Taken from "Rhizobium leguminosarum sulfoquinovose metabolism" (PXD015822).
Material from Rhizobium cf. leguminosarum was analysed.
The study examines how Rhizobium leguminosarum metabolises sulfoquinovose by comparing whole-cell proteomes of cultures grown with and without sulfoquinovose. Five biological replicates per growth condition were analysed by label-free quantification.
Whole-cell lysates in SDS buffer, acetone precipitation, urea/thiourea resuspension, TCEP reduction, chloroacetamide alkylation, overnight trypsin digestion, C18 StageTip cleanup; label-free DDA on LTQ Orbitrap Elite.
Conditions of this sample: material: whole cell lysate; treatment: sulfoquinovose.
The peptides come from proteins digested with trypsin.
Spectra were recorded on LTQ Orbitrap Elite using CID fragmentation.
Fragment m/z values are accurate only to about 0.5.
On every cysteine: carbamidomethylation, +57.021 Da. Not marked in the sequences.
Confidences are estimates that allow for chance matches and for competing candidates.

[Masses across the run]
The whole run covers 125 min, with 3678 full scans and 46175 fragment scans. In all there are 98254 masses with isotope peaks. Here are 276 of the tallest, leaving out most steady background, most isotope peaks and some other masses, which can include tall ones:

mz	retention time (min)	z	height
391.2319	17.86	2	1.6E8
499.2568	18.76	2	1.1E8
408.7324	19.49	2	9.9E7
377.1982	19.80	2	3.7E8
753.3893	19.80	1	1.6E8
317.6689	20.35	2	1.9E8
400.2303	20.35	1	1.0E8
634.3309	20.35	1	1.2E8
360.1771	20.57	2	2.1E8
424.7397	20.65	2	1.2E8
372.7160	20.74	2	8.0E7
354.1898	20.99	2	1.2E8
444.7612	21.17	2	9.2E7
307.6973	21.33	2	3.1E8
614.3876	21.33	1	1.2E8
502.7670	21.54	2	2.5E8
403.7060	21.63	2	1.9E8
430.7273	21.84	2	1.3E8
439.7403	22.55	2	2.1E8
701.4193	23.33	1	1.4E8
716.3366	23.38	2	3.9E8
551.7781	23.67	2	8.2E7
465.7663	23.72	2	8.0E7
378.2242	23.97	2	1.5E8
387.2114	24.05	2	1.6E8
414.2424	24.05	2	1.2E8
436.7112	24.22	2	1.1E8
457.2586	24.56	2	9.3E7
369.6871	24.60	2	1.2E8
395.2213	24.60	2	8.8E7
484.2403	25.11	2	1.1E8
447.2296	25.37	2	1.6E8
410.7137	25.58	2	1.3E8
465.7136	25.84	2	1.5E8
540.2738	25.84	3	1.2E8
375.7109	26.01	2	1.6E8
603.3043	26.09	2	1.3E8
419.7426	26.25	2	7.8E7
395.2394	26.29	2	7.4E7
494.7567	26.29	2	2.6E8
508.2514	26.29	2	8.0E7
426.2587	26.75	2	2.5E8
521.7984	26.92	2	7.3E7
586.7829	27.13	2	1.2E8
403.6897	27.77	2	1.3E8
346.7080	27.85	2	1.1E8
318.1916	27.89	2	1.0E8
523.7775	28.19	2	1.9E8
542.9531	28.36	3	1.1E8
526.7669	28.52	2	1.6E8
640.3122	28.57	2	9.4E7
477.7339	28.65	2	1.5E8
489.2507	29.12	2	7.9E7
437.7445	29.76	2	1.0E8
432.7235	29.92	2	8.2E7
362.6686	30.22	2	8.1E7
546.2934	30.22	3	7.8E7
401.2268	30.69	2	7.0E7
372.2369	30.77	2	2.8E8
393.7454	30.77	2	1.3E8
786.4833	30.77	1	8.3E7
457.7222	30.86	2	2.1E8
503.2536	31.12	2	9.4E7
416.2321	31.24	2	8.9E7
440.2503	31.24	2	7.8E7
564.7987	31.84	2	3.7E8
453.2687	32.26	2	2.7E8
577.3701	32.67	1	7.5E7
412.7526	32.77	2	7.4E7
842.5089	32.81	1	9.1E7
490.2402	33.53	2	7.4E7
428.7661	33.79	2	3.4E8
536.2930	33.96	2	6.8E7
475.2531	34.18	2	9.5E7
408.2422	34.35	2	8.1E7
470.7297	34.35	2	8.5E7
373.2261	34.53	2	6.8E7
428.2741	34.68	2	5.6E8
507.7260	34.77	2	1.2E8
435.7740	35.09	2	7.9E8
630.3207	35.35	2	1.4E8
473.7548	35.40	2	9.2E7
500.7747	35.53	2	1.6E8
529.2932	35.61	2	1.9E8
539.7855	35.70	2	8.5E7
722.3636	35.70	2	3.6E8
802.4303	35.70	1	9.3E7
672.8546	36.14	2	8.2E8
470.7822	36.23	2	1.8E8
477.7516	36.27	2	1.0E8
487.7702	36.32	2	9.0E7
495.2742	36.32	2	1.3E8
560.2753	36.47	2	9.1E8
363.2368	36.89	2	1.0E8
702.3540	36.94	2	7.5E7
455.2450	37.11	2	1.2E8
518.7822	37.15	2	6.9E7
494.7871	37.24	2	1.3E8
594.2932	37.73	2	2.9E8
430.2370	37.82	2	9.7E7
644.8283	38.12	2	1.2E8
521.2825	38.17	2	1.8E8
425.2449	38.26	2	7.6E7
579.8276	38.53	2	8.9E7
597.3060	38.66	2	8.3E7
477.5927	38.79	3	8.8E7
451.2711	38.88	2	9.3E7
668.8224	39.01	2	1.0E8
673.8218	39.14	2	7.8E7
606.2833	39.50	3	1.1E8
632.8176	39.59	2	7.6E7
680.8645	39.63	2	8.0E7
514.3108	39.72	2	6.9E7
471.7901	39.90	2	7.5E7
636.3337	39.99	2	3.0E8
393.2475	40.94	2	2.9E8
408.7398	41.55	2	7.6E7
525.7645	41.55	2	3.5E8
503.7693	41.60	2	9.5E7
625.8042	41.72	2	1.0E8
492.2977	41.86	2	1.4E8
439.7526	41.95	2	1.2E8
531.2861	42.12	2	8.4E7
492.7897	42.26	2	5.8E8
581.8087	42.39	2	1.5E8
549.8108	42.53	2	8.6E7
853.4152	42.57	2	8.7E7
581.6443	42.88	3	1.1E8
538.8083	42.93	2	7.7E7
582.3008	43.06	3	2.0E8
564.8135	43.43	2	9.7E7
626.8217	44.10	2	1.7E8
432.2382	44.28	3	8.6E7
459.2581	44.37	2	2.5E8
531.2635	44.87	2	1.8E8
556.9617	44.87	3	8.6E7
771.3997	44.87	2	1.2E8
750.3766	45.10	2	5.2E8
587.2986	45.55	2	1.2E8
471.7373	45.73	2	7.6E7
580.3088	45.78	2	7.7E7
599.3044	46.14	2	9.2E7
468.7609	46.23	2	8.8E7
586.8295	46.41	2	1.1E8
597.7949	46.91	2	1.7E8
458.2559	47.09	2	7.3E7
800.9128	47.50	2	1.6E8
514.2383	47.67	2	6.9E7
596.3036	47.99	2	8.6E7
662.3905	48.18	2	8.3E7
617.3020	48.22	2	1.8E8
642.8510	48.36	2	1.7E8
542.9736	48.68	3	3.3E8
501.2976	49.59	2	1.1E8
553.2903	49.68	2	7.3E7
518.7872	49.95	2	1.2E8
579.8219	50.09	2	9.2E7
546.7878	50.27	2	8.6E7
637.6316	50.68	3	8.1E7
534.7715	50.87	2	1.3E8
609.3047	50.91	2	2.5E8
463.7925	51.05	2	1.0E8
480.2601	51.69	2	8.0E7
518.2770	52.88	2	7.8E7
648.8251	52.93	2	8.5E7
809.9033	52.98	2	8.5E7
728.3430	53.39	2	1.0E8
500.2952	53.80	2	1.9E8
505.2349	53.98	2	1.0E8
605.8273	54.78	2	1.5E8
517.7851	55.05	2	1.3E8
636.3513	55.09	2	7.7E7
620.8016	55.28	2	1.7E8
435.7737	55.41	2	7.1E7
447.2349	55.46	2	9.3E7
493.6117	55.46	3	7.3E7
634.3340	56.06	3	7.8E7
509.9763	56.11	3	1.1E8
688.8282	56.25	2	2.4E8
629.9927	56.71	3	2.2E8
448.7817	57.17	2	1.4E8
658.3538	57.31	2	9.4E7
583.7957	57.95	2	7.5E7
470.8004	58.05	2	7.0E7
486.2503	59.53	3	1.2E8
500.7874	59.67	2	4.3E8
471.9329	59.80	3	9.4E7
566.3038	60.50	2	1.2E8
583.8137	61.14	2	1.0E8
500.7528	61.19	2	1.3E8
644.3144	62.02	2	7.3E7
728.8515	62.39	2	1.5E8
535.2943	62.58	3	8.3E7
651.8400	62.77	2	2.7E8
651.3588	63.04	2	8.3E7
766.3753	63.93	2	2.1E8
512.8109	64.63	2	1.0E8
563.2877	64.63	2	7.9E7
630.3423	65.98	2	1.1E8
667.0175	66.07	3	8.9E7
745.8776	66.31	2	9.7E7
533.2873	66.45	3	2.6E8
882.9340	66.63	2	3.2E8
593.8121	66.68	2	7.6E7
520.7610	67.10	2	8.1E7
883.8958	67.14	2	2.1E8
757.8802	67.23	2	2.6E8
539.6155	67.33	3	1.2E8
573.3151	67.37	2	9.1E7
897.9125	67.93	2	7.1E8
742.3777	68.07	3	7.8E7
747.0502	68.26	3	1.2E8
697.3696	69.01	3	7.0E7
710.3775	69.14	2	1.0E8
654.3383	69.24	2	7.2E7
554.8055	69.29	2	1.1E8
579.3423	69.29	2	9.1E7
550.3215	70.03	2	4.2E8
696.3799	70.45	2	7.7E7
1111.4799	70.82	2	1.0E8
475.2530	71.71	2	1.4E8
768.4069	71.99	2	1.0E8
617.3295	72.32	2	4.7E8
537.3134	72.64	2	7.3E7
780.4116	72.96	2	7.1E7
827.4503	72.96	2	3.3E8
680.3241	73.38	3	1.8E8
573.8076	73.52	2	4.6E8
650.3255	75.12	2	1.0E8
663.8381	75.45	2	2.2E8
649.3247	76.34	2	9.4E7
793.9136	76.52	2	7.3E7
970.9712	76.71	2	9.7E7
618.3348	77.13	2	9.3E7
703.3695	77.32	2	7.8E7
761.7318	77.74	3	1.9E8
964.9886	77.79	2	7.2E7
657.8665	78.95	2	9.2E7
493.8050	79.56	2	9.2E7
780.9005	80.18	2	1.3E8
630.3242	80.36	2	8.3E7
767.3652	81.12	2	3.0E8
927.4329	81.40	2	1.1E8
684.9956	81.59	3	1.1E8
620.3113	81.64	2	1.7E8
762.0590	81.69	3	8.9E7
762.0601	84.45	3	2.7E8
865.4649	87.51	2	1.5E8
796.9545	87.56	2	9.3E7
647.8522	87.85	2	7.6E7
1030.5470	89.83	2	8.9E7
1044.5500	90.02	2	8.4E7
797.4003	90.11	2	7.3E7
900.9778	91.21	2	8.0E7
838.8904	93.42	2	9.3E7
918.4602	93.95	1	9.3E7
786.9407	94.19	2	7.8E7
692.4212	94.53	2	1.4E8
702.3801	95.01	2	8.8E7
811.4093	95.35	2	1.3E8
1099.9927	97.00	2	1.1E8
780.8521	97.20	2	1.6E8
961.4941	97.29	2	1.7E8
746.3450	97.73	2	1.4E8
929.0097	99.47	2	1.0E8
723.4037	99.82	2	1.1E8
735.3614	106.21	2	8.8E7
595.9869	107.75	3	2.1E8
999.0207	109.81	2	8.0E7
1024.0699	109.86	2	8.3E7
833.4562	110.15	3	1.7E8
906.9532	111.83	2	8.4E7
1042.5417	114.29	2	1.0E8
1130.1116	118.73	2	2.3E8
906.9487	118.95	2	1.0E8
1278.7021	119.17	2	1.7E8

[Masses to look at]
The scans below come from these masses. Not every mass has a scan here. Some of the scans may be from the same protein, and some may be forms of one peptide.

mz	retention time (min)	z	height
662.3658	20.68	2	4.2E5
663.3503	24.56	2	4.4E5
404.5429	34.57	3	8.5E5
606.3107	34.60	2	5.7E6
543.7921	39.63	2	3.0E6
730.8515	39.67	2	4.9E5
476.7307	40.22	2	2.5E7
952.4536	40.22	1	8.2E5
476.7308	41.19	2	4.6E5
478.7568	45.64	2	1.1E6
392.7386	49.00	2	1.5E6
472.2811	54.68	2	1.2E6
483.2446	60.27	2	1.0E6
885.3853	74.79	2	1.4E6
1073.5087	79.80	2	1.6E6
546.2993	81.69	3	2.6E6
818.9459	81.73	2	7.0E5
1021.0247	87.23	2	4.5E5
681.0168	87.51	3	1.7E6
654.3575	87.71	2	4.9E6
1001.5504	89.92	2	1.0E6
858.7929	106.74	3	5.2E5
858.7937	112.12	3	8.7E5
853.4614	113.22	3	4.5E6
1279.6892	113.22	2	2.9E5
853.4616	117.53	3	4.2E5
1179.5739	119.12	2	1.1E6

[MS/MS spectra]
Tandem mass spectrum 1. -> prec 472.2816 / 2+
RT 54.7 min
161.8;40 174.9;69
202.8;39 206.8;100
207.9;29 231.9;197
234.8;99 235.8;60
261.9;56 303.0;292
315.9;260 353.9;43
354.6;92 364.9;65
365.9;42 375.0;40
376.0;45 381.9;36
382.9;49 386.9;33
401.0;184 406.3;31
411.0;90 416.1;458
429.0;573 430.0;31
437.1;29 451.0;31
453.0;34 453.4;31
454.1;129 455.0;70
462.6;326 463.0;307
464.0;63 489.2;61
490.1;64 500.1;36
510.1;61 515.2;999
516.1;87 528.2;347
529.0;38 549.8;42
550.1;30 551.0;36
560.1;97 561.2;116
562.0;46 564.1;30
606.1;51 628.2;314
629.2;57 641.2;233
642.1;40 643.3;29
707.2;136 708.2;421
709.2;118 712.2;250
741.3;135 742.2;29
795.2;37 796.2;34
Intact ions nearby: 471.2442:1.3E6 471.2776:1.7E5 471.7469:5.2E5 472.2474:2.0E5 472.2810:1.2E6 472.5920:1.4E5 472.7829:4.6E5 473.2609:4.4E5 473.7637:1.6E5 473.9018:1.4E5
Peptide candidates:
1) SDLIVLAGR (99%)
Identified fragments: b(2) = 202.8; y(2) = 231.9; y(3) = 303.0; b(3) = 315.9; a(4) = 401.0; b(4)-H2O = 411.0; y(4) = 416.1; b(4) = 429.0; b(4) iso1 = 430.0; p-H2O++ = 463.0; a(5) = 500.1; b(5)-H2O = 510.1; y(5) = 515.2; y(5) iso1 = 516.1; b(5) = 528.2; b(5) iso1 = 529.0; y(6) = 628.2; y(6) iso1 = 629.2; b(6) = 641.2; b(6) iso1 = 642.1; b(7) = 712.2; y(7) = 741.3; y(7) iso1 = 742.2

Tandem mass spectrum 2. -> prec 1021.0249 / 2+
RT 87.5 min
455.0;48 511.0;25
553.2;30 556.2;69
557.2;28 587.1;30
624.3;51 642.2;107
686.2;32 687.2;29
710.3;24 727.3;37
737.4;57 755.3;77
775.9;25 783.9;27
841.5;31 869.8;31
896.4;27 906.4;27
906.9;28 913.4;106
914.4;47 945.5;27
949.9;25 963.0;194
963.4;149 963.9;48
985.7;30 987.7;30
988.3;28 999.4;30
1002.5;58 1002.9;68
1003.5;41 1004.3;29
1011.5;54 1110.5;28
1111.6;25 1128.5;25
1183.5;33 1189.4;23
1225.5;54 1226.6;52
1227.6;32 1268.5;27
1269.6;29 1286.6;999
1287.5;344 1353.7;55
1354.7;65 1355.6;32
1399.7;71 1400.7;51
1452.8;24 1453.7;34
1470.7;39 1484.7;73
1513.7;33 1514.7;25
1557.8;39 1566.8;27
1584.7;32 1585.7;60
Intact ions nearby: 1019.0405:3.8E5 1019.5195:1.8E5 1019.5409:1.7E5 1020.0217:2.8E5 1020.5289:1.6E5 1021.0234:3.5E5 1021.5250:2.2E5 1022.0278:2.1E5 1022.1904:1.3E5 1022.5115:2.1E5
Peptide candidates:
1) IGLEASAIPFEPHEDLFR (90%)
Identified fragments: b(6)-H2O = 553.2; b(7)-H2O = 624.3; b(7) = 642.2; a(8) = 727.3; b(8)-H2O = 737.4; b(8) = 755.3; y(7)-NH3 = 896.4; y(7) = 913.4; y(7) iso1 = 914.4; b(10) = 999.4; b(11)-H2O = 1110.5; b(11)-H2O iso1 = 1111.6; b(11) = 1128.5; y(9) = 1189.4; b(12) = 1225.5; b(12) iso1 = 1226.6; y(10)-H2O = 1268.5; y(10) = 1286.6; y(10) iso1 = 1287.5; y(11) = 1399.7; y(11) iso1 = 1400.7; y(12)-NH3 = 1453.7; y(12) = 1470.7; y(13) = 1557.8

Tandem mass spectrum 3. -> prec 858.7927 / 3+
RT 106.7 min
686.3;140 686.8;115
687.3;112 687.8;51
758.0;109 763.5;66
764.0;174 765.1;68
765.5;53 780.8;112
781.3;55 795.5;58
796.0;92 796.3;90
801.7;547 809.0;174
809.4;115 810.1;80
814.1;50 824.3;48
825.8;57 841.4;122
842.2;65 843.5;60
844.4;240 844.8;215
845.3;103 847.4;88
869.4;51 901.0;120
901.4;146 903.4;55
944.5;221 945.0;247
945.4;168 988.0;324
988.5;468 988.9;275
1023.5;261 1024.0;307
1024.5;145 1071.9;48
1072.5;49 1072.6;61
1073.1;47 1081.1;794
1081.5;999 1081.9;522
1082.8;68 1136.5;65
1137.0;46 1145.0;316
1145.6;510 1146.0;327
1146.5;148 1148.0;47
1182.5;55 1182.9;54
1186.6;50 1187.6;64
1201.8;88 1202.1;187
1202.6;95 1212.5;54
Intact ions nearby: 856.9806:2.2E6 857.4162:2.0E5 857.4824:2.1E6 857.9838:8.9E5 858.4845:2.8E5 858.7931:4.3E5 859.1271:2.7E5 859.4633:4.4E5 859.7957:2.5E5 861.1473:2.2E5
Peptide candidates:
1) TALQDASSIAGLLVTTEAM[Oxidation]IAEKPK (90%)
Identified fragments: y(22)+++ = 764.0; y(14)++ = 780.8; y(23)+++ = 801.7; y(15)++ = 809.0; y(16)++ = 844.4; b(9)-H2O = 869.4; y(17)++ = 901.4; y(8) = 903.4; y(18)++ = 944.5; y(19)++ = 988.5; y(20)++ = 1024.0; y(21)++ = 1081.5; y(22)++ = 1145.6; y(23)++ = 1202.1

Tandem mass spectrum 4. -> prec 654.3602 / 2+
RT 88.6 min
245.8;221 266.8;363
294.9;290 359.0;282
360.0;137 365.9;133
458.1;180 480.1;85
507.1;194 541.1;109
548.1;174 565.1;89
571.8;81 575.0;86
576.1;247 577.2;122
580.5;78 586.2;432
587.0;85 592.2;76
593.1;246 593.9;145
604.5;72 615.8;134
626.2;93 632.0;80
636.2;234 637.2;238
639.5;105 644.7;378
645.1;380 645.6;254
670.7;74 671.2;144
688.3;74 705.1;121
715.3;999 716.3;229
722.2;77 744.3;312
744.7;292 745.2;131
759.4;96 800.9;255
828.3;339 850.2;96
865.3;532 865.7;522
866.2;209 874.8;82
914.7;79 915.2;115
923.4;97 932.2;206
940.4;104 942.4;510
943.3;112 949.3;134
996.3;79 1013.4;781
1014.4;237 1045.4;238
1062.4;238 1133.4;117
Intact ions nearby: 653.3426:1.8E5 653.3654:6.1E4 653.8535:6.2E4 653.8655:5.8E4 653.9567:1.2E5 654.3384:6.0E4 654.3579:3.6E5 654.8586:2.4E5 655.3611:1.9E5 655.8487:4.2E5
Peptide candidates:
1) FFANLEQVLAR (99%)
Identified fragments: a(2) = 266.8; b(2) = 294.9; y(3) = 359.0; b(3) = 365.9; y(4) = 458.1; b(4) = 480.1; y(9)++ = 507.1; a(5) = 565.1; b(5)-H2O = 575.0; b(5)-NH3 = 576.1; b(5)-NH3 iso1 = 577.2; y(10)++ = 580.5; y(5) = 586.2; y(5) iso1 = 587.0; b(5) = 593.1; p-H2O++ = 645.1; b(6)-NH3 = 705.1; y(6) = 715.3; y(6) iso1 = 716.3; b(6) = 722.2; y(7) = 828.3; b(7) = 850.2; b(8)-NH3 = 932.2; y(8) = 942.4; y(8) iso1 = 943.3; b(8) = 949.3; y(9)-NH3 = 996.3; y(9) = 1013.4; y(9) iso1 = 1014.4; b(9)-NH3 = 1045.4; b(9) = 1062.4; b(10) = 1133.4

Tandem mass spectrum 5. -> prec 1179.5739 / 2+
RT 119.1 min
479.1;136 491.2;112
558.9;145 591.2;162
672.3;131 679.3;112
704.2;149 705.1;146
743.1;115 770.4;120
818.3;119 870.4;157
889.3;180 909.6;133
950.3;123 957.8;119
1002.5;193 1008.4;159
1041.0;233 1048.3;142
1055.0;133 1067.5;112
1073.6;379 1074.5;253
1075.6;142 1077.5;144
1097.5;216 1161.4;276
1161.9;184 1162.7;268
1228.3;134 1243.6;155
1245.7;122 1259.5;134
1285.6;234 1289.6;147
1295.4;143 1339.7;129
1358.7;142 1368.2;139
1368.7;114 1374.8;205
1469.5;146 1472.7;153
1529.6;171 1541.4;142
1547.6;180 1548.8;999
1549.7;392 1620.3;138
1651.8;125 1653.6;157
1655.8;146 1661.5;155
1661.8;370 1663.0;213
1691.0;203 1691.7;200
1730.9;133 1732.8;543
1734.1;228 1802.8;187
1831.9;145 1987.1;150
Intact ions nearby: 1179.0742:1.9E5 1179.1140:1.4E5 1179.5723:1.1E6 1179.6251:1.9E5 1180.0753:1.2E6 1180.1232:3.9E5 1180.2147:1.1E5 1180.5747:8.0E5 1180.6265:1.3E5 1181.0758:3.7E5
Peptide candidates:
1) YDGGFQAFNDAVALAIDMAAVAK (99%)
Identified fragments: y(8) = 818.3; y(9) = 889.3; y(10) = 1002.5; y(11) = 1073.6; y(11) iso1 = 1074.5; b(10)-H2O = 1097.5; y(13) = 1243.6; b(12) = 1285.6; y(14) = 1358.7; b(14) = 1469.5; y(15) = 1472.7; b(16) = 1653.6; y(17) = 1691.0

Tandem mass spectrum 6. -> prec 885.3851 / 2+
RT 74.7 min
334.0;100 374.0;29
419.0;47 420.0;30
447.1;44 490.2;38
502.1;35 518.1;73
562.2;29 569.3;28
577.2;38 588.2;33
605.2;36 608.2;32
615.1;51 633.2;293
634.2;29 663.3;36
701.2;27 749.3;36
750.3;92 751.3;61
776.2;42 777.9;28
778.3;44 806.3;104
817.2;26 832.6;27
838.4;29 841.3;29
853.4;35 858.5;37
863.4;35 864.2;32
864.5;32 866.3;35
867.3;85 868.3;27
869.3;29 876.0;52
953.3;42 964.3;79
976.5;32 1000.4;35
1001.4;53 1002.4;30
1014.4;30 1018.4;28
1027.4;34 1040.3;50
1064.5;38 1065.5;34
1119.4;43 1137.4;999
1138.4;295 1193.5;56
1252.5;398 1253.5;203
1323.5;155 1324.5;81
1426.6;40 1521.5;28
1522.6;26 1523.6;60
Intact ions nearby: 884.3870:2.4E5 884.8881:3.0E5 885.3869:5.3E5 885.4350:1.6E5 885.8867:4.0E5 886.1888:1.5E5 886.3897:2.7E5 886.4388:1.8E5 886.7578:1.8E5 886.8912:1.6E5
Peptide candidates:
1) FADLADPSFTQYEEH (99%)
Identified fragments: b(3) = 334.0; b(4) = 447.1; a(5) = 490.2; b(5) = 518.1; y(9)++ = 569.3; y(4) = 577.2; a(6) = 605.2; b(6)-H2O = 615.1; b(6) = 633.2; b(6) iso1 = 634.2; y(6) = 806.3; b(8) = 817.2; y(7) = 953.3; b(9) = 964.3; y(8) = 1040.3; y(9)-H2O = 1119.4; y(9) = 1137.4; y(9) iso1 = 1138.4; b(11) = 1193.5; y(10) = 1252.5; y(10) iso1 = 1253.5; y(11) = 1323.5; y(11) iso1 = 1324.5

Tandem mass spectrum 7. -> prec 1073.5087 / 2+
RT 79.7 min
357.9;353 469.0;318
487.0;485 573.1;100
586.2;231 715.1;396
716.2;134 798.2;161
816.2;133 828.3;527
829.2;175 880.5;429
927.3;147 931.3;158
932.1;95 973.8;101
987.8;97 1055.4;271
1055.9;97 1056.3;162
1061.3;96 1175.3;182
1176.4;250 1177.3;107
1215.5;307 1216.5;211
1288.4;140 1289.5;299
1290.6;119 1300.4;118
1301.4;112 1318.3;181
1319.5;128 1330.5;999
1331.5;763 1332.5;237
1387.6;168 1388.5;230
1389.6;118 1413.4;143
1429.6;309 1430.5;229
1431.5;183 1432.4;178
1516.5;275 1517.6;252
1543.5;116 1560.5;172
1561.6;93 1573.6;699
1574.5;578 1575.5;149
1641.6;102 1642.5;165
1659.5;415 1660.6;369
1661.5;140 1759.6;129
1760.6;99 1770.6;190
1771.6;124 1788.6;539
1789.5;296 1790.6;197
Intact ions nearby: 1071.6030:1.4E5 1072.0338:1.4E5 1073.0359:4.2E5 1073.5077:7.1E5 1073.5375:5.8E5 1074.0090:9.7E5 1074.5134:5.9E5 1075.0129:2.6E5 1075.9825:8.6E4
Peptide candidates:
1) LSADWGSVDCQVLEVEPNK (99%)
Identified fragments: y(3) = 357.9; y(4)-H2O = 469.0; y(4) = 487.0; b(5) = 573.1; y(5) = 586.2; y(6) = 715.1; y(6) iso1 = 716.2; b(8)-H2O = 798.2; b(8) = 816.2; y(7) = 828.3; y(7) iso1 = 829.2; y(15)++ = 880.5; y(8) = 927.3; b(9) = 931.3; b(9) iso1 = 932.1; y(17)++ = 973.8; y(9) = 1055.4; y(10) = 1215.5; y(10) iso1 = 1216.5; b(12)-H2O = 1300.4; b(12) = 1318.3; b(12) iso1 = 1319.5; y(11) = 1330.5; y(11) iso1 = 1331.5; b(13)-H2O = 1413.4; y(12) = 1429.6; y(12) iso1 = 1430.5; y(13) = 1516.5; y(13) iso1 = 1517.6; b(14)-NH3 = 1543.5; b(14) = 1560.5; b(14) iso1 = 1561.6; y(14) = 1573.6; y(14) iso1 = 1574.5; b(15)-H2O = 1641.6; b(15)-NH3 = 1642.5; b(15) = 1659.5; b(15) iso1 = 1660.6; y(15) = 1759.6; y(15) iso1 = 1760.6; b(16)-H2O = 1770.6; b(16) = 1788.6; b(16) iso1 = 1789.5

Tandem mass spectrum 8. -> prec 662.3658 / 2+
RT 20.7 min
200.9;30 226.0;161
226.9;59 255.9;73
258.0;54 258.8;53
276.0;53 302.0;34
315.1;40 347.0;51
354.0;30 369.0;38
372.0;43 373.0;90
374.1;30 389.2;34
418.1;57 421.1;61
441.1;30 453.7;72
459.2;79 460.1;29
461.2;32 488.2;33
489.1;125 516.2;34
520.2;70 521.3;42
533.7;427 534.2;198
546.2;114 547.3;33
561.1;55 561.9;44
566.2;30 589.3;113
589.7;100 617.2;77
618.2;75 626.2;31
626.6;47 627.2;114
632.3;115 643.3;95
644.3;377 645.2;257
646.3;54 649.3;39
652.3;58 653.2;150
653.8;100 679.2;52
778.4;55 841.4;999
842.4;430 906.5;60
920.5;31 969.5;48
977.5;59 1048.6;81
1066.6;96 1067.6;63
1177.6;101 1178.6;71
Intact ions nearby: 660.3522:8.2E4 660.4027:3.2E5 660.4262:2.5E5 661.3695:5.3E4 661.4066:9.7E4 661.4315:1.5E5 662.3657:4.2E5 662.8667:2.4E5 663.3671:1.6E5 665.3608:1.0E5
Peptide candidates:
1) AGEPKPVVGAAAEK (99%)
Identified fragments: b(3) = 258.0; y(2) = 276.0; y(3) = 347.0; y(8)++ = 373.0; y(4) = 418.1; y(5) = 489.1; y(11)++ = 533.7; y(6) = 546.2; y(6) iso1 = 547.3; b(13)++ or y(12)-H2O++ = 589.3; y(7)-H2O or y(13)++ = 627.2; p-H2O++ = 653.2; b(7) = 679.2; b(8) = 778.4; y(9) = 841.4; y(9) iso1 = 842.4; b(10) = 906.5; y(10) = 969.5; b(11) = 977.5; b(12) or y(11)-H2O = 1048.6; y(11) = 1066.6; y(11) iso1 = 1067.6; b(13) = 1177.6

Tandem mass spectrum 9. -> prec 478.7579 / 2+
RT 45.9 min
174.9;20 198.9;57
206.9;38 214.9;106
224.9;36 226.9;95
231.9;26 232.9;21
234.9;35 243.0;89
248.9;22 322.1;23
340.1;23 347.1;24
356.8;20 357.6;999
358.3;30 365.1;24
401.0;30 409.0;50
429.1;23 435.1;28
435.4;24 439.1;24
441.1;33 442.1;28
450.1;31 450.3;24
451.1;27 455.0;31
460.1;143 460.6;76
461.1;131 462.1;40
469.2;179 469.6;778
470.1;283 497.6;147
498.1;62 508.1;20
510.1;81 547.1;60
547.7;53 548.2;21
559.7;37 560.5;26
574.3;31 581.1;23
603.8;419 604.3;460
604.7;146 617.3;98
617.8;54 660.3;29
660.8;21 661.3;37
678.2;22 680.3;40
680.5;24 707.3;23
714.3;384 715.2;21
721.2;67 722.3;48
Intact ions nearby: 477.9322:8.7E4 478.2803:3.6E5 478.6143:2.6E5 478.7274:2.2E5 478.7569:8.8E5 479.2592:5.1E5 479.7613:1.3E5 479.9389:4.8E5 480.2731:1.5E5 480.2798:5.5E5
Peptide candidates: no peptide assigned

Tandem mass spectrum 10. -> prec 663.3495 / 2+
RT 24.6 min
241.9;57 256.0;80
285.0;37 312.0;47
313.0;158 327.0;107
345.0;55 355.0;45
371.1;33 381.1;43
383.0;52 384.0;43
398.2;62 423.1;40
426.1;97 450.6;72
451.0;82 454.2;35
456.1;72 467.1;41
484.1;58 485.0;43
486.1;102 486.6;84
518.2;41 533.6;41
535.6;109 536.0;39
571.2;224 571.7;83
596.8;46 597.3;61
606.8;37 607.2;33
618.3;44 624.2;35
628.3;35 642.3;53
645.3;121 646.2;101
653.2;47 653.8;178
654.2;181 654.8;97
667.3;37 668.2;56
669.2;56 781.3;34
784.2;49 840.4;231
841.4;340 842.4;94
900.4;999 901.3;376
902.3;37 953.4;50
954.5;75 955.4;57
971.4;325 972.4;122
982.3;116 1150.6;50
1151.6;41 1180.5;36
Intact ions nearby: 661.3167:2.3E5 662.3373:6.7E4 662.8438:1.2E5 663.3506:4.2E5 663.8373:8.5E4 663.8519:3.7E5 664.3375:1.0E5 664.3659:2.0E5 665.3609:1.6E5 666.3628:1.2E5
Peptide candidates:
1) IAAVAPAEQHYR (75%)
2) another sequence or form (25%)
Identified fragments: b(3) = 256.0; a(4) = 327.0; b(4) = 355.0; a(5) = 398.2; b(5) = 426.1; y(7)++ = 451.0; y(9)++ = 535.6; y(10)++ = 571.2; y(11)++ = 606.8; p-H2O++ = 654.2; y(7) = 900.4; y(7) iso1 = 901.3; y(8)-H2O = 953.4; y(8) = 971.4; y(8) iso1 = 972.4

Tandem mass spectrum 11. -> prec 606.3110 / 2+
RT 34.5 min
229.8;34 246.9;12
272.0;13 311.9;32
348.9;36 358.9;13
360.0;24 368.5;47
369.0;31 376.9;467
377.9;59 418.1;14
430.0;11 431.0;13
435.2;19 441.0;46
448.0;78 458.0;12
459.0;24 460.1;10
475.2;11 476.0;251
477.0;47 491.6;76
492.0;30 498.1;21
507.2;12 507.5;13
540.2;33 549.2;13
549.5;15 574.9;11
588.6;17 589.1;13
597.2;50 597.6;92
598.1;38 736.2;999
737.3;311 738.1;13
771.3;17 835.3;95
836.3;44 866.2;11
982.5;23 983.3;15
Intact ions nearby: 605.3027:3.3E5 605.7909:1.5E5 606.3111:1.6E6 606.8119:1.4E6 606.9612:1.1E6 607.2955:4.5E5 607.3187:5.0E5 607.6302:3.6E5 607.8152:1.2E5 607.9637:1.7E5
Peptide candidates:
1) NDFVPVVEHR (99%)
Identified fragments: b(2) = 229.8; y(2) = 311.9; a(3) = 348.9; b(3)-NH3 = 360.0; y(6)++ = 368.5; b(3) = 376.9; b(3) iso1 = 377.9; y(3) = 441.0; a(4) = 448.0; b(4)-NH3 = 459.0; b(4) = 476.0; b(4) iso1 = 477.0; y(8)++ = 491.6; y(4) = 540.2; p-H2O++ = 597.2; y(6) = 736.2; y(6) iso1 = 737.3; b(7) = 771.3; y(7) = 835.3; y(7) iso1 = 836.3; y(8) = 982.5; y(8) iso1 = 983.3

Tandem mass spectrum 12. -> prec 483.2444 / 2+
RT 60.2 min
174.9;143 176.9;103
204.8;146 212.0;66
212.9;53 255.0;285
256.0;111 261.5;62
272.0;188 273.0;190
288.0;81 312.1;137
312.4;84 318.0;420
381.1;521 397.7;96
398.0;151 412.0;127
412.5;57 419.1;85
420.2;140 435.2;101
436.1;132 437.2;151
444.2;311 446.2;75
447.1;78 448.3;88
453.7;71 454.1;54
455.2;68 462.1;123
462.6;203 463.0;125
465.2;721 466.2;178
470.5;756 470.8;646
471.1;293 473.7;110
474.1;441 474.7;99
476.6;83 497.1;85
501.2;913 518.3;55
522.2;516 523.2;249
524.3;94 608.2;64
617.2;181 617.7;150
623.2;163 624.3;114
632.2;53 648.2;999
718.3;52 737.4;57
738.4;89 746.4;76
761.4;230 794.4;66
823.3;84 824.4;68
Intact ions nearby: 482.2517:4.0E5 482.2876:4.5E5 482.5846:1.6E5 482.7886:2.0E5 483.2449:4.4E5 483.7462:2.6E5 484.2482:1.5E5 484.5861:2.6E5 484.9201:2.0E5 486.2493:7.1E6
Peptide candidates:
1) GFLFGPDGR (98%)
Identified fragments: y(1) = 174.9; b(3) = 318.0; y(7)++ = 381.1; a(4) = 437.2; y(4) = 444.2; b(4)-H2O = 447.1; b(4) = 465.2; b(4) iso1 = 466.2; p-H2O++ = 474.1; y(5) = 501.2; b(5) = 522.2; y(6) = 648.2; y(7) = 761.4

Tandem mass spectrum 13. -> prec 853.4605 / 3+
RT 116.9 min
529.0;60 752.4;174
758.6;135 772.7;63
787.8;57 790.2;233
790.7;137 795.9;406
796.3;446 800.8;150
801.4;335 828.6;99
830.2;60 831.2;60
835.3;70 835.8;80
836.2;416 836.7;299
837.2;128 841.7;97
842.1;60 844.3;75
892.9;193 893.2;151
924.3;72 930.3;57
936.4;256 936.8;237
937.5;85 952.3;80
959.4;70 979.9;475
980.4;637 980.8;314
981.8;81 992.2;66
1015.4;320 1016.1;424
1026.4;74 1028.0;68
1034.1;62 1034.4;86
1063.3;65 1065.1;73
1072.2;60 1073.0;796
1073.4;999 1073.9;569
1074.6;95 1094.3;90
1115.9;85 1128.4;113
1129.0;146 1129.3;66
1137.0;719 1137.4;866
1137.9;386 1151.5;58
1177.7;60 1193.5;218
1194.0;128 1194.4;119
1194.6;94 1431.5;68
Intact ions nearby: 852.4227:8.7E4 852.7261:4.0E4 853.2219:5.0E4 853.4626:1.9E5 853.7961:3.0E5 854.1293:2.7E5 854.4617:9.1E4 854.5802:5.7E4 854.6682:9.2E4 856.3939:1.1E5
Against scan 3, this peptide measures about 16.00 Da lighter. Shifted by that mass, divided by the ion's charge: that scan's y(14)++ to 772.7, y(15)++ to 801.4, y(18)++ to 936.4, y(19)++ to 980.4, y(21)++ to 1073.4.
Peptide candidates:
1) TALQDASSIAGLLVTTEAMIAEKPK (99%)
Identified fragments: b(5) = 529.0; y(22)+++ = 758.6; y(14)++ = 772.7; y(23)+++ = 796.3; y(15)++ = 801.4; y(16)++ or b(17)++ = 836.2; y(17)++ = 892.9; y(18)++ = 936.4; y(19)++ = 980.4; b(11) or y(20)++ = 1015.4; y(21)++ = 1073.4; b(22)++ = 1094.3; y(22)++ = 1137.4; y(23)++ = 1193.5

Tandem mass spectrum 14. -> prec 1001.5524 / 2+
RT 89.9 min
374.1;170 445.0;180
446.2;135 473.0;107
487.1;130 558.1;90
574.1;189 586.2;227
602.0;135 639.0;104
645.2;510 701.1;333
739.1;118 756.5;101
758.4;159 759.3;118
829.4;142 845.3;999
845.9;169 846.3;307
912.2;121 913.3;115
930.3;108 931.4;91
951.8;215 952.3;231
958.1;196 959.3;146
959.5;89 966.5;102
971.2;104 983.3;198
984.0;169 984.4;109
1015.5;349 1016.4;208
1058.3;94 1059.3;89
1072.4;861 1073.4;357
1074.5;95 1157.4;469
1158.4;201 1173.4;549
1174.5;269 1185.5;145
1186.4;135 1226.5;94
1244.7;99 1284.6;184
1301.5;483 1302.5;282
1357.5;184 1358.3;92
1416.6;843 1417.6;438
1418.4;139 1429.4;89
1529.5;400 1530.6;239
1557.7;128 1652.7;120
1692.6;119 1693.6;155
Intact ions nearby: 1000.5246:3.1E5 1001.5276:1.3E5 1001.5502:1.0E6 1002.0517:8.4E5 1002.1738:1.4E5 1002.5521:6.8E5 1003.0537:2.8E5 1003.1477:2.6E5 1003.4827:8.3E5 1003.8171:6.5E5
Peptide candidates:
1) VPLYIDQTGGISIAQLSAR (99%)
Identified fragments: a(4) = 445.0; b(4) = 473.0; a(5) = 558.1; y(5) = 574.1; b(5) = 586.2; y(6) = 645.2; b(6) = 701.1; y(7) = 758.4; b(7) = 829.4; y(8) = 845.3; b(8)-H2O = 912.2; b(8) = 930.3; y(18)++ = 951.8; y(10) = 1015.5; y(10) iso1 = 1016.4; y(11) = 1072.4; y(11) iso1 = 1073.4; b(11) = 1157.4; b(11) iso1 = 1158.4; y(12) = 1173.4; y(12) iso1 = 1174.5; b(12)-H2O = 1226.5; y(13)-NH3 = 1284.6; y(13) = 1301.5; y(13) iso1 = 1302.5; b(13) = 1357.5; b(13) iso1 = 1358.3; y(14) = 1416.6; y(14) iso1 = 1417.6; y(15) = 1529.5; y(15) iso1 = 1530.6; b(16)-NH3 = 1652.7; y(16) = 1692.6; y(16) iso1 = 1693.6

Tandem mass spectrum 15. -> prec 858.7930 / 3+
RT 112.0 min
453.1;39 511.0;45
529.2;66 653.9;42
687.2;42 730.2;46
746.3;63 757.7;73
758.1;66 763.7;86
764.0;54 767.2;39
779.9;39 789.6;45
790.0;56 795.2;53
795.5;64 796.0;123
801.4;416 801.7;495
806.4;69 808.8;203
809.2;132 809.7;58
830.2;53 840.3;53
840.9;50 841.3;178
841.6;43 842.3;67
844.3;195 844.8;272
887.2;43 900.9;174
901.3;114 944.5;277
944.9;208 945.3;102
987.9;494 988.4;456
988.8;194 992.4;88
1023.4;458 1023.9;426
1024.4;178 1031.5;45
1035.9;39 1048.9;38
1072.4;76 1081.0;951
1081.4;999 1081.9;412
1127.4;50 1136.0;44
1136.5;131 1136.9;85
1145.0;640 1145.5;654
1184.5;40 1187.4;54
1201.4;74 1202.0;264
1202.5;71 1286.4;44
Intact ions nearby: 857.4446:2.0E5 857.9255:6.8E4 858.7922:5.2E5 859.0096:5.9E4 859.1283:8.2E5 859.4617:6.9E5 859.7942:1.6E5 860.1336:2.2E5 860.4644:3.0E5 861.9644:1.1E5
The same precursor as scan 3, but 5 min later. The peaks in common include scan 3's y(15)++, y(16)++, y(18)++, y(21)++, y(22)++, y(23)++ and y(23)+++.
Peptide candidates:
1) TALQDASSIAGLLVTTEAM[Oxidation]IAEKPK (90%)
Identified fragments: b(5) = 529.2; b(7) = 687.2; y(23)+++ = 801.7; y(15)++ = 808.8; y(16)++ = 844.8; y(17)++ = 900.9; y(18)++ = 944.5; y(19)++ = 987.9; y(20)++ = 1023.4; y(21)++ = 1081.4; y(22)++ = 1145.5; y(23)++ = 1202.0

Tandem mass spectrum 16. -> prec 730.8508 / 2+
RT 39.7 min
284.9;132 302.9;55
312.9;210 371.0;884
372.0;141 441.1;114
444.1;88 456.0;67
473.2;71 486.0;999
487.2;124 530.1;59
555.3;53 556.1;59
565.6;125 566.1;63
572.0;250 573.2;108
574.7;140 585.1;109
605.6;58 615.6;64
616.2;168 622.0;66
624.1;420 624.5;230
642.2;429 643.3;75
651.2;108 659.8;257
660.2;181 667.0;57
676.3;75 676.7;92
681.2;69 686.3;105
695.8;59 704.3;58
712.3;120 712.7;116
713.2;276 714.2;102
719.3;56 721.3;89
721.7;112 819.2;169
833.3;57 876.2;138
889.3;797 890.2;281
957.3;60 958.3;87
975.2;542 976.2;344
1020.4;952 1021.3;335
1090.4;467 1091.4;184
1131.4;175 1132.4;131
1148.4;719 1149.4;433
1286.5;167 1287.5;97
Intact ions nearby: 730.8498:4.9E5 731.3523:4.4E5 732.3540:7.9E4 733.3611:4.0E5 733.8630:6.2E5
Peptide candidates:
1) AAAVQMCSGVDPVR (99%)
Identified fragments: a(4) = 284.9; b(4) = 312.9; y(3) = 371.0; y(3) iso1 = 372.0; b(5) = 441.1; y(4) = 486.0; y(4) iso1 = 487.2; b(6)-NH3 = 555.3; b(6) = 572.0; b(6) iso1 = 573.2; y(10)++ = 574.7; y(5) = 585.1; y(11)++ = 624.1; y(6) = 642.2; y(6) iso1 = 643.3; y(12)++ = 659.8; a(7) = 704.3; y(7)-NH3 = 712.3; p-H2O++ = 721.7; b(8) = 819.2; b(9) = 876.2; y(8) = 889.3; y(8) iso1 = 890.2; b(10)-H2O = 957.3; b(10)-NH3 = 958.3; b(10) = 975.2; b(10) iso1 = 976.2; y(9) = 1020.4; y(9) iso1 = 1021.3; b(11) = 1090.4; b(11) iso1 = 1091.4; y(10)-NH3 = 1131.4; y(10)-NH3 iso1 = 1132.4; y(10) = 1148.4; y(10) iso1 = 1149.4; b(13) = 1286.5; b(13) iso1 = 1287.5

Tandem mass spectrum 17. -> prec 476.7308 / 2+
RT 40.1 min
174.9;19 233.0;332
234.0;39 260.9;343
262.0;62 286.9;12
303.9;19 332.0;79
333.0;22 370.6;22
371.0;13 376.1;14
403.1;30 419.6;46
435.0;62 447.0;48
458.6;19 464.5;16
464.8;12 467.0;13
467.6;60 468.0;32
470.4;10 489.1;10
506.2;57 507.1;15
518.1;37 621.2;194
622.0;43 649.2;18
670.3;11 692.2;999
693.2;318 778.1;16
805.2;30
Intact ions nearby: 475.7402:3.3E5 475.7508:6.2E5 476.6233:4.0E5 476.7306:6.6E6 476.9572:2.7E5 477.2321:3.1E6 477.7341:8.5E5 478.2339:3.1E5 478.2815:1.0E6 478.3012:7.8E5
Peptide candidates:
1) FLADAMER (99%)
Identified fragments: a(2) = 233.0; b(2) = 260.9; b(3) = 332.0; y(7)++ = 403.1; y(3) = 435.0; b(4) = 447.0; p-H2O++ = 467.6; y(4) = 506.2; y(4) iso1 = 507.1; b(5) = 518.1; y(5) = 621.2; y(5) iso1 = 622.0; y(6) = 692.2; y(6) iso1 = 693.2; y(7) = 805.2

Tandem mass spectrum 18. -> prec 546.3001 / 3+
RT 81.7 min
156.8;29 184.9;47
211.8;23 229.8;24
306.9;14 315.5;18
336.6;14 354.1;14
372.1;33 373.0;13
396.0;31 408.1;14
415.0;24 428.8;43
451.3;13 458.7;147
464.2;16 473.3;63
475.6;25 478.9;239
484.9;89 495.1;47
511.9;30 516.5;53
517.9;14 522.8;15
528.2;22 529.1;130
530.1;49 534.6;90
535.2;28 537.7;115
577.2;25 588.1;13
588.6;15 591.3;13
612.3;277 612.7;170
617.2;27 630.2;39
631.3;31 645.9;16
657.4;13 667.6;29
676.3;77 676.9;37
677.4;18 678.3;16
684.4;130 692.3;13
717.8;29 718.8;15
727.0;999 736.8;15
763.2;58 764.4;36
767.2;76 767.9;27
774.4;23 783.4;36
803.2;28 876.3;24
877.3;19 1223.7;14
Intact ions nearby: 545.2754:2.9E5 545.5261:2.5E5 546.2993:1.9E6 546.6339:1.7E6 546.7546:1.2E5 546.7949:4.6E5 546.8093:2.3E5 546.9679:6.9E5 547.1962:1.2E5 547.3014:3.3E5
Peptide candidates:
1) ALTQPHLIADWLMK (99%)
Identified fragments: b(8)-H2O++ = 428.8; b(9)++ = 473.3; y(12)+++ = 484.9; y(4) = 577.2; y(10)++ = 612.3; y(11)++ = 676.3; y(12)-H2O++ = 717.8; y(12)++ = 727.0; y(6) = 763.2; y(6) iso1 = 764.4; y(13)++ = 783.4; y(7) = 876.3; y(10) = 1223.7

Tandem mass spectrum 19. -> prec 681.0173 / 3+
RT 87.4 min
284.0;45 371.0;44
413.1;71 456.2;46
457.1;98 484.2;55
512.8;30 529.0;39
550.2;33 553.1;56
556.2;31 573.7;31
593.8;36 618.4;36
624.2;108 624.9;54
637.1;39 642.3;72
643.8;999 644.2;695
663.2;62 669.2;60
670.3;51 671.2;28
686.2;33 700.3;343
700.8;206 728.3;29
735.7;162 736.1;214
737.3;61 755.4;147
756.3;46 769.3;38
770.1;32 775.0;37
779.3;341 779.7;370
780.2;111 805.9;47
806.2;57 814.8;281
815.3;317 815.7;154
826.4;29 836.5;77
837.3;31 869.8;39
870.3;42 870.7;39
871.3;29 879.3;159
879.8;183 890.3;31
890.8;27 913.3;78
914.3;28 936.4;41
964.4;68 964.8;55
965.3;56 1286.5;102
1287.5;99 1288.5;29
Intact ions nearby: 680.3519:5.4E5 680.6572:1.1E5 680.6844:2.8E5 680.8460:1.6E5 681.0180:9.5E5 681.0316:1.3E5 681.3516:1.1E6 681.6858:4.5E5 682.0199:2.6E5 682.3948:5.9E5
The same neutral mass as scan 2, at another charge and at about the same time. Shared peaks include that scan's b(7), b(8), y(7) and y(10).
Peptide candidates:
1) IGLEASAIPFEPHEDLFR (99%)
Identified fragments: b(4) = 413.1; a(5) = 456.2; y(7)++ = 457.1; b(5) = 484.2; y(4) = 550.2; b(7)-H2O or y(16)+++ = 624.2; b(7) = 642.3; y(10)++ = 643.8; y(11)++ = 700.3; y(12)++ = 736.1; b(8) = 755.4; b(8) iso1 = 756.3; y(13)++ = 779.7; y(14)++ = 815.3; y(15)++ = 879.8; y(7) = 913.3; y(7) iso1 = 914.3; y(17)++ = 964.4; y(10) = 1286.5; y(10) iso1 = 1287.5

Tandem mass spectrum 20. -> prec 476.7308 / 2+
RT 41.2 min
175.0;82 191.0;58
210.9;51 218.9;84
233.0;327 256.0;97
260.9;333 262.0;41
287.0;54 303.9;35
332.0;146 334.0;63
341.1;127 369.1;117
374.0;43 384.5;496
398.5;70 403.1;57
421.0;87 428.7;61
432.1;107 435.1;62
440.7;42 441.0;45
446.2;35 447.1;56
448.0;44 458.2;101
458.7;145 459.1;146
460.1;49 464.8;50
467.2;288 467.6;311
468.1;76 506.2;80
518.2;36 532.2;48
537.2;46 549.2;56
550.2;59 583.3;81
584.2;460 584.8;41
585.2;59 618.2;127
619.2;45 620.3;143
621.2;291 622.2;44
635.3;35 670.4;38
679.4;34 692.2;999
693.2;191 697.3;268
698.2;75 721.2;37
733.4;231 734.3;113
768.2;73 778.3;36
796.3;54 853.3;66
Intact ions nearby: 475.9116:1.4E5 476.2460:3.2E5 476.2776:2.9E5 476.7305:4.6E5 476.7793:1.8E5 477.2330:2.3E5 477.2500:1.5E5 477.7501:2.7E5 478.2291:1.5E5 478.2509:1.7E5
Same precursor as scan 17. Shared peaks include scan 17's b(3), b(4), b(5), y(3), y(4), y(5), y(6) and y(7)++.
Peptide candidates:
1) FLADAMER (99%)
Identified fragments: y(1) = 175.0; a(2) = 233.0; b(2) = 260.9; y(2)-NH3 = 287.0; b(3) = 332.0; y(7)++ = 403.1; y(3) = 435.1; b(4) = 447.1; p-H2O++ = 467.6; y(4) = 506.2; b(5) = 518.2; y(5) = 621.2; y(5) iso1 = 622.2; y(6) = 692.2; y(6) iso1 = 693.2; b(7) = 778.3

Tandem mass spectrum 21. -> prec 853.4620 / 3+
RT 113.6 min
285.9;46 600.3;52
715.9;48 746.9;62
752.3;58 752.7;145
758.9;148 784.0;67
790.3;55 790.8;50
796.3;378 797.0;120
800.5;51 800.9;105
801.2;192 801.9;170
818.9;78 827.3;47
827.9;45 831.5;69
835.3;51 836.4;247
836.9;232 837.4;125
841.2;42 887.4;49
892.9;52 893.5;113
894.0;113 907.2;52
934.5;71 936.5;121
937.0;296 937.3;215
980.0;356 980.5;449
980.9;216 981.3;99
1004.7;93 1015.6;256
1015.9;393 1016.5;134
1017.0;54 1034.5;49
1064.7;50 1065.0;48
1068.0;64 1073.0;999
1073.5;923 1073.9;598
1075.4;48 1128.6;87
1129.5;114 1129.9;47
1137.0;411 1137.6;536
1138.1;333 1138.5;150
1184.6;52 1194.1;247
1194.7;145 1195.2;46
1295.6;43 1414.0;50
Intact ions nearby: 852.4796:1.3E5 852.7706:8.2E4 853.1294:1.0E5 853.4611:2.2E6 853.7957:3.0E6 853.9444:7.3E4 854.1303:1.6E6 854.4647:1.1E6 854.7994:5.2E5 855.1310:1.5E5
Same precursor as scan 13, but 3 min earlier. Recurring here: scan 13's y(15)++, y(19)++, y(21)++, y(22)++ and y(23)+++.
Peptide candidates:
1) TALQDASSIAGLLVTTEAMIAEKPK (90%)
Identified fragments: b(6) = 600.3; y(23)+++ = 796.3; y(15)++ = 801.2; b(17)++ or y(16)++ = 836.4; y(17)++ = 893.5; y(18)++ = 937.0; y(19)++ = 980.5; y(20)++ = 1015.9; y(21)++ = 1073.0; b(12) = 1128.6; y(22)++ = 1137.6; y(23)++ = 1194.1

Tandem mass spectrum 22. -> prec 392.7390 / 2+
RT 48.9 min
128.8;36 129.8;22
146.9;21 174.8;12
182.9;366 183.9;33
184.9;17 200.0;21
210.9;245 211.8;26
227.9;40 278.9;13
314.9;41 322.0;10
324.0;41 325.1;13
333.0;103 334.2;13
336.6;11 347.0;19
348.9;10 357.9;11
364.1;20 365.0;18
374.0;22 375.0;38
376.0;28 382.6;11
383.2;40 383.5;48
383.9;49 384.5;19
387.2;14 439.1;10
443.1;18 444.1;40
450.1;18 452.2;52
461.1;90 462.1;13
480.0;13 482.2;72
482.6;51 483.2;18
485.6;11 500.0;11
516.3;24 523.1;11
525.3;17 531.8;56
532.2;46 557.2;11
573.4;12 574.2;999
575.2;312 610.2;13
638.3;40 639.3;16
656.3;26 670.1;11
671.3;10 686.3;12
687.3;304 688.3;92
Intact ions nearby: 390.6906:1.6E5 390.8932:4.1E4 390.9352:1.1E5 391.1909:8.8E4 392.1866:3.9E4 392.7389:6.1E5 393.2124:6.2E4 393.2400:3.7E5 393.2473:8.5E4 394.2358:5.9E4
Peptide candidates: not identified

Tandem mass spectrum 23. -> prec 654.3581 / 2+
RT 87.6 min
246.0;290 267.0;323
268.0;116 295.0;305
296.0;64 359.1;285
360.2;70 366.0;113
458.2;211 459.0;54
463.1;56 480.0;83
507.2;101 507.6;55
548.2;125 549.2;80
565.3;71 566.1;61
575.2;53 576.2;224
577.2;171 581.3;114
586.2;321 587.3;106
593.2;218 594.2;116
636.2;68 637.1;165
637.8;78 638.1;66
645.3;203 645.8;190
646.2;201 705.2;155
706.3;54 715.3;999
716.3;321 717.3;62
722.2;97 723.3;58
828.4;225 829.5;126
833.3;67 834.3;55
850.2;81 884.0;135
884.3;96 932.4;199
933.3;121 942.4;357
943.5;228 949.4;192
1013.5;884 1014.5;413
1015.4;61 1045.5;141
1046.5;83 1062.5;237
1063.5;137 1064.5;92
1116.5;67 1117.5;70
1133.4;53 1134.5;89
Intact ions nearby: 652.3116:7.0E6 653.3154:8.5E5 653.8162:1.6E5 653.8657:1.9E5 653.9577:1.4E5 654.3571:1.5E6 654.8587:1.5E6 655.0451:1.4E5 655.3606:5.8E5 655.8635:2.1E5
The same precursor as scan 4. The peaks in common include scan 4's y(3), y(4), y(5), y(6), y(7), y(8), y(9) and y(9)++.
Peptide candidates:
1) FFANLEQVLAR (99%)
Identified fragments: y(2) = 246.0; a(2) = 267.0; b(2) = 295.0; y(3) = 359.1; y(3) iso1 = 360.2; b(3) = 366.0; y(4) = 458.2; y(4) iso1 = 459.0; b(4)-NH3 = 463.1; b(4) = 480.0; y(9)++ = 507.2; a(5) = 565.3; b(5)-H2O = 575.2; b(5)-NH3 = 576.2; y(5) = 586.2; y(5) iso1 = 587.3; b(5) = 593.2; p-H2O++ = 645.3; b(6)-NH3 = 705.2; b(6)-NH3 iso1 = 706.3; y(6) = 715.3; y(6) iso1 = 716.3; b(6) = 722.2; b(6) iso1 = 723.3; y(7) = 828.4; y(7) iso1 = 829.5; b(7)-NH3 = 833.3; b(7) = 850.2; b(8)-NH3 = 932.4; b(8)-NH3 iso1 = 933.3; y(8) = 942.4; y(8) iso1 = 943.5; b(8) = 949.4; y(9) = 1013.5; y(9) iso1 = 1014.5; b(9)-NH3 = 1045.5; b(9)-NH3 iso1 = 1046.5; b(9) = 1062.5; b(9) iso1 = 1063.5; b(10)-NH3 = 1116.5; b(10) = 1133.4

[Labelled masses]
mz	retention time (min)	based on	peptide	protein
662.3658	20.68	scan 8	AGEPKPVVGAAAEK	Sarcosine oxidase subunit delta (A0A7Y2R1D9)
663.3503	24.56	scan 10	IAAVAPAEQHYR (uncertain)	Replicative DNA helicase (A0A7Y2W4C7), if the peptide is right
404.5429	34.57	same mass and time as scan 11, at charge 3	NDFVPVVEHR	Polyketide cyclase (A0A7Y2W7Y5)
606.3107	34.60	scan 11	NDFVPVVEHR	Polyketide cyclase (A0A7Y2W7Y5)
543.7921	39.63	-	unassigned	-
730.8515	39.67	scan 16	AAAVQMCSGVDPVR	Carbon-nitrogen hydrolase family protein (A0A8G2IS29)
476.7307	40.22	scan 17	FLADAMER	groL
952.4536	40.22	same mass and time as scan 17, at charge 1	FLADAMER	groL
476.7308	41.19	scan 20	FLADAMER	groL
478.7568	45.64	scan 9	unassigned	-
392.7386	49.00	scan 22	unassigned	-
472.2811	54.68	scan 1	SDLIVLAGR	Replicative DNA helicase (A0A7Y2W4C7)
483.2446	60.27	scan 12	GFLFGPDGR	Carbon-nitrogen hydrolase family protein (A0A8G2IS29)
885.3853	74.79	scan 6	FADLADPSFTQYEEH	Replicative DNA helicase (A0A7Y2W4C7)
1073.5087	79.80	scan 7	LSADWGSVDCQVLEVEPNK	Polyketide cyclase (A0A7Y2W7Y5)
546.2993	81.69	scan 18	ALTQPHLIADWLMK	Polyketide cyclase (A0A7Y2W7Y5)
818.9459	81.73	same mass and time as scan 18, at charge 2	ALTQPHLIADWLMK	Polyketide cyclase (A0A7Y2W7Y5)
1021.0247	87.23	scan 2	IGLEASAIPFEPHEDLFR	tdk
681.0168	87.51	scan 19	IGLEASAIPFEPHEDLFR	tdk
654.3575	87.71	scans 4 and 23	FFANLEQVLAR	Polyketide cyclase (A0A7Y2W7Y5)
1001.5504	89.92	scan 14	VPLYIDQTGGISIAQLSAR	Replicative DNA helicase (A0A7Y2W4C7)
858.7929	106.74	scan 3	TALQDASSIAGLLVTTEAM[Oxidation]IAEKPK	groL
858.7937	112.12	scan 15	TALQDASSIAGLLVTTEAM[Oxidation]IAEKPK	groL
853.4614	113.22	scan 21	TALQDASSIAGLLVTTEAMIAEKPK	groL
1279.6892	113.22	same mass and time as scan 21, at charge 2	TALQDASSIAGLLVTTEAMIAEKPK	groL
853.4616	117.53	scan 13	TALQDASSIAGLLVTTEAMIAEKPK	groL
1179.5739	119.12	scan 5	YDGGFQAFNDAVALAIDMAAVAK	Replicative DNA helicase (A0A7Y2W4C7)

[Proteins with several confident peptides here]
- Scans 1, 5, 6 and 14: 4 peptides of Replicative DNA helicase (HLI17_06470, A0A7Y2W4C7, Rhizobium laguerreae). These scans cover residues 169-191, 217-225, 314-332 and 484-498 of its 498 residues. Scan 10 may belong here too.
- Scans 3, 13, 15, 17, 20 and 21: 2 peptides of Chaperonin GroEL (groL, A0A7Y2W3H6, Rhizobium laguerreae). These scans cover residues 161-168 and 503-527 of its 542 residues.
- Scans 4, 7, 11, 18 and 23: 4 peptides of Polyketide cyclase (HLI17_25885, A0A7Y2W7Y5, Rhizobium laguerreae). These scans cover residues 27-50, 53-71 and 124-134 of its 136 residues.
- Scans 12 and 16: 2 peptides of Carbon-nitrogen hydrolase family protein (E0H31_31425, A0A8G2IS29, Rhizobium leguminosarum). These scans cover residues 5-18 and 99-107 of its 285 residues.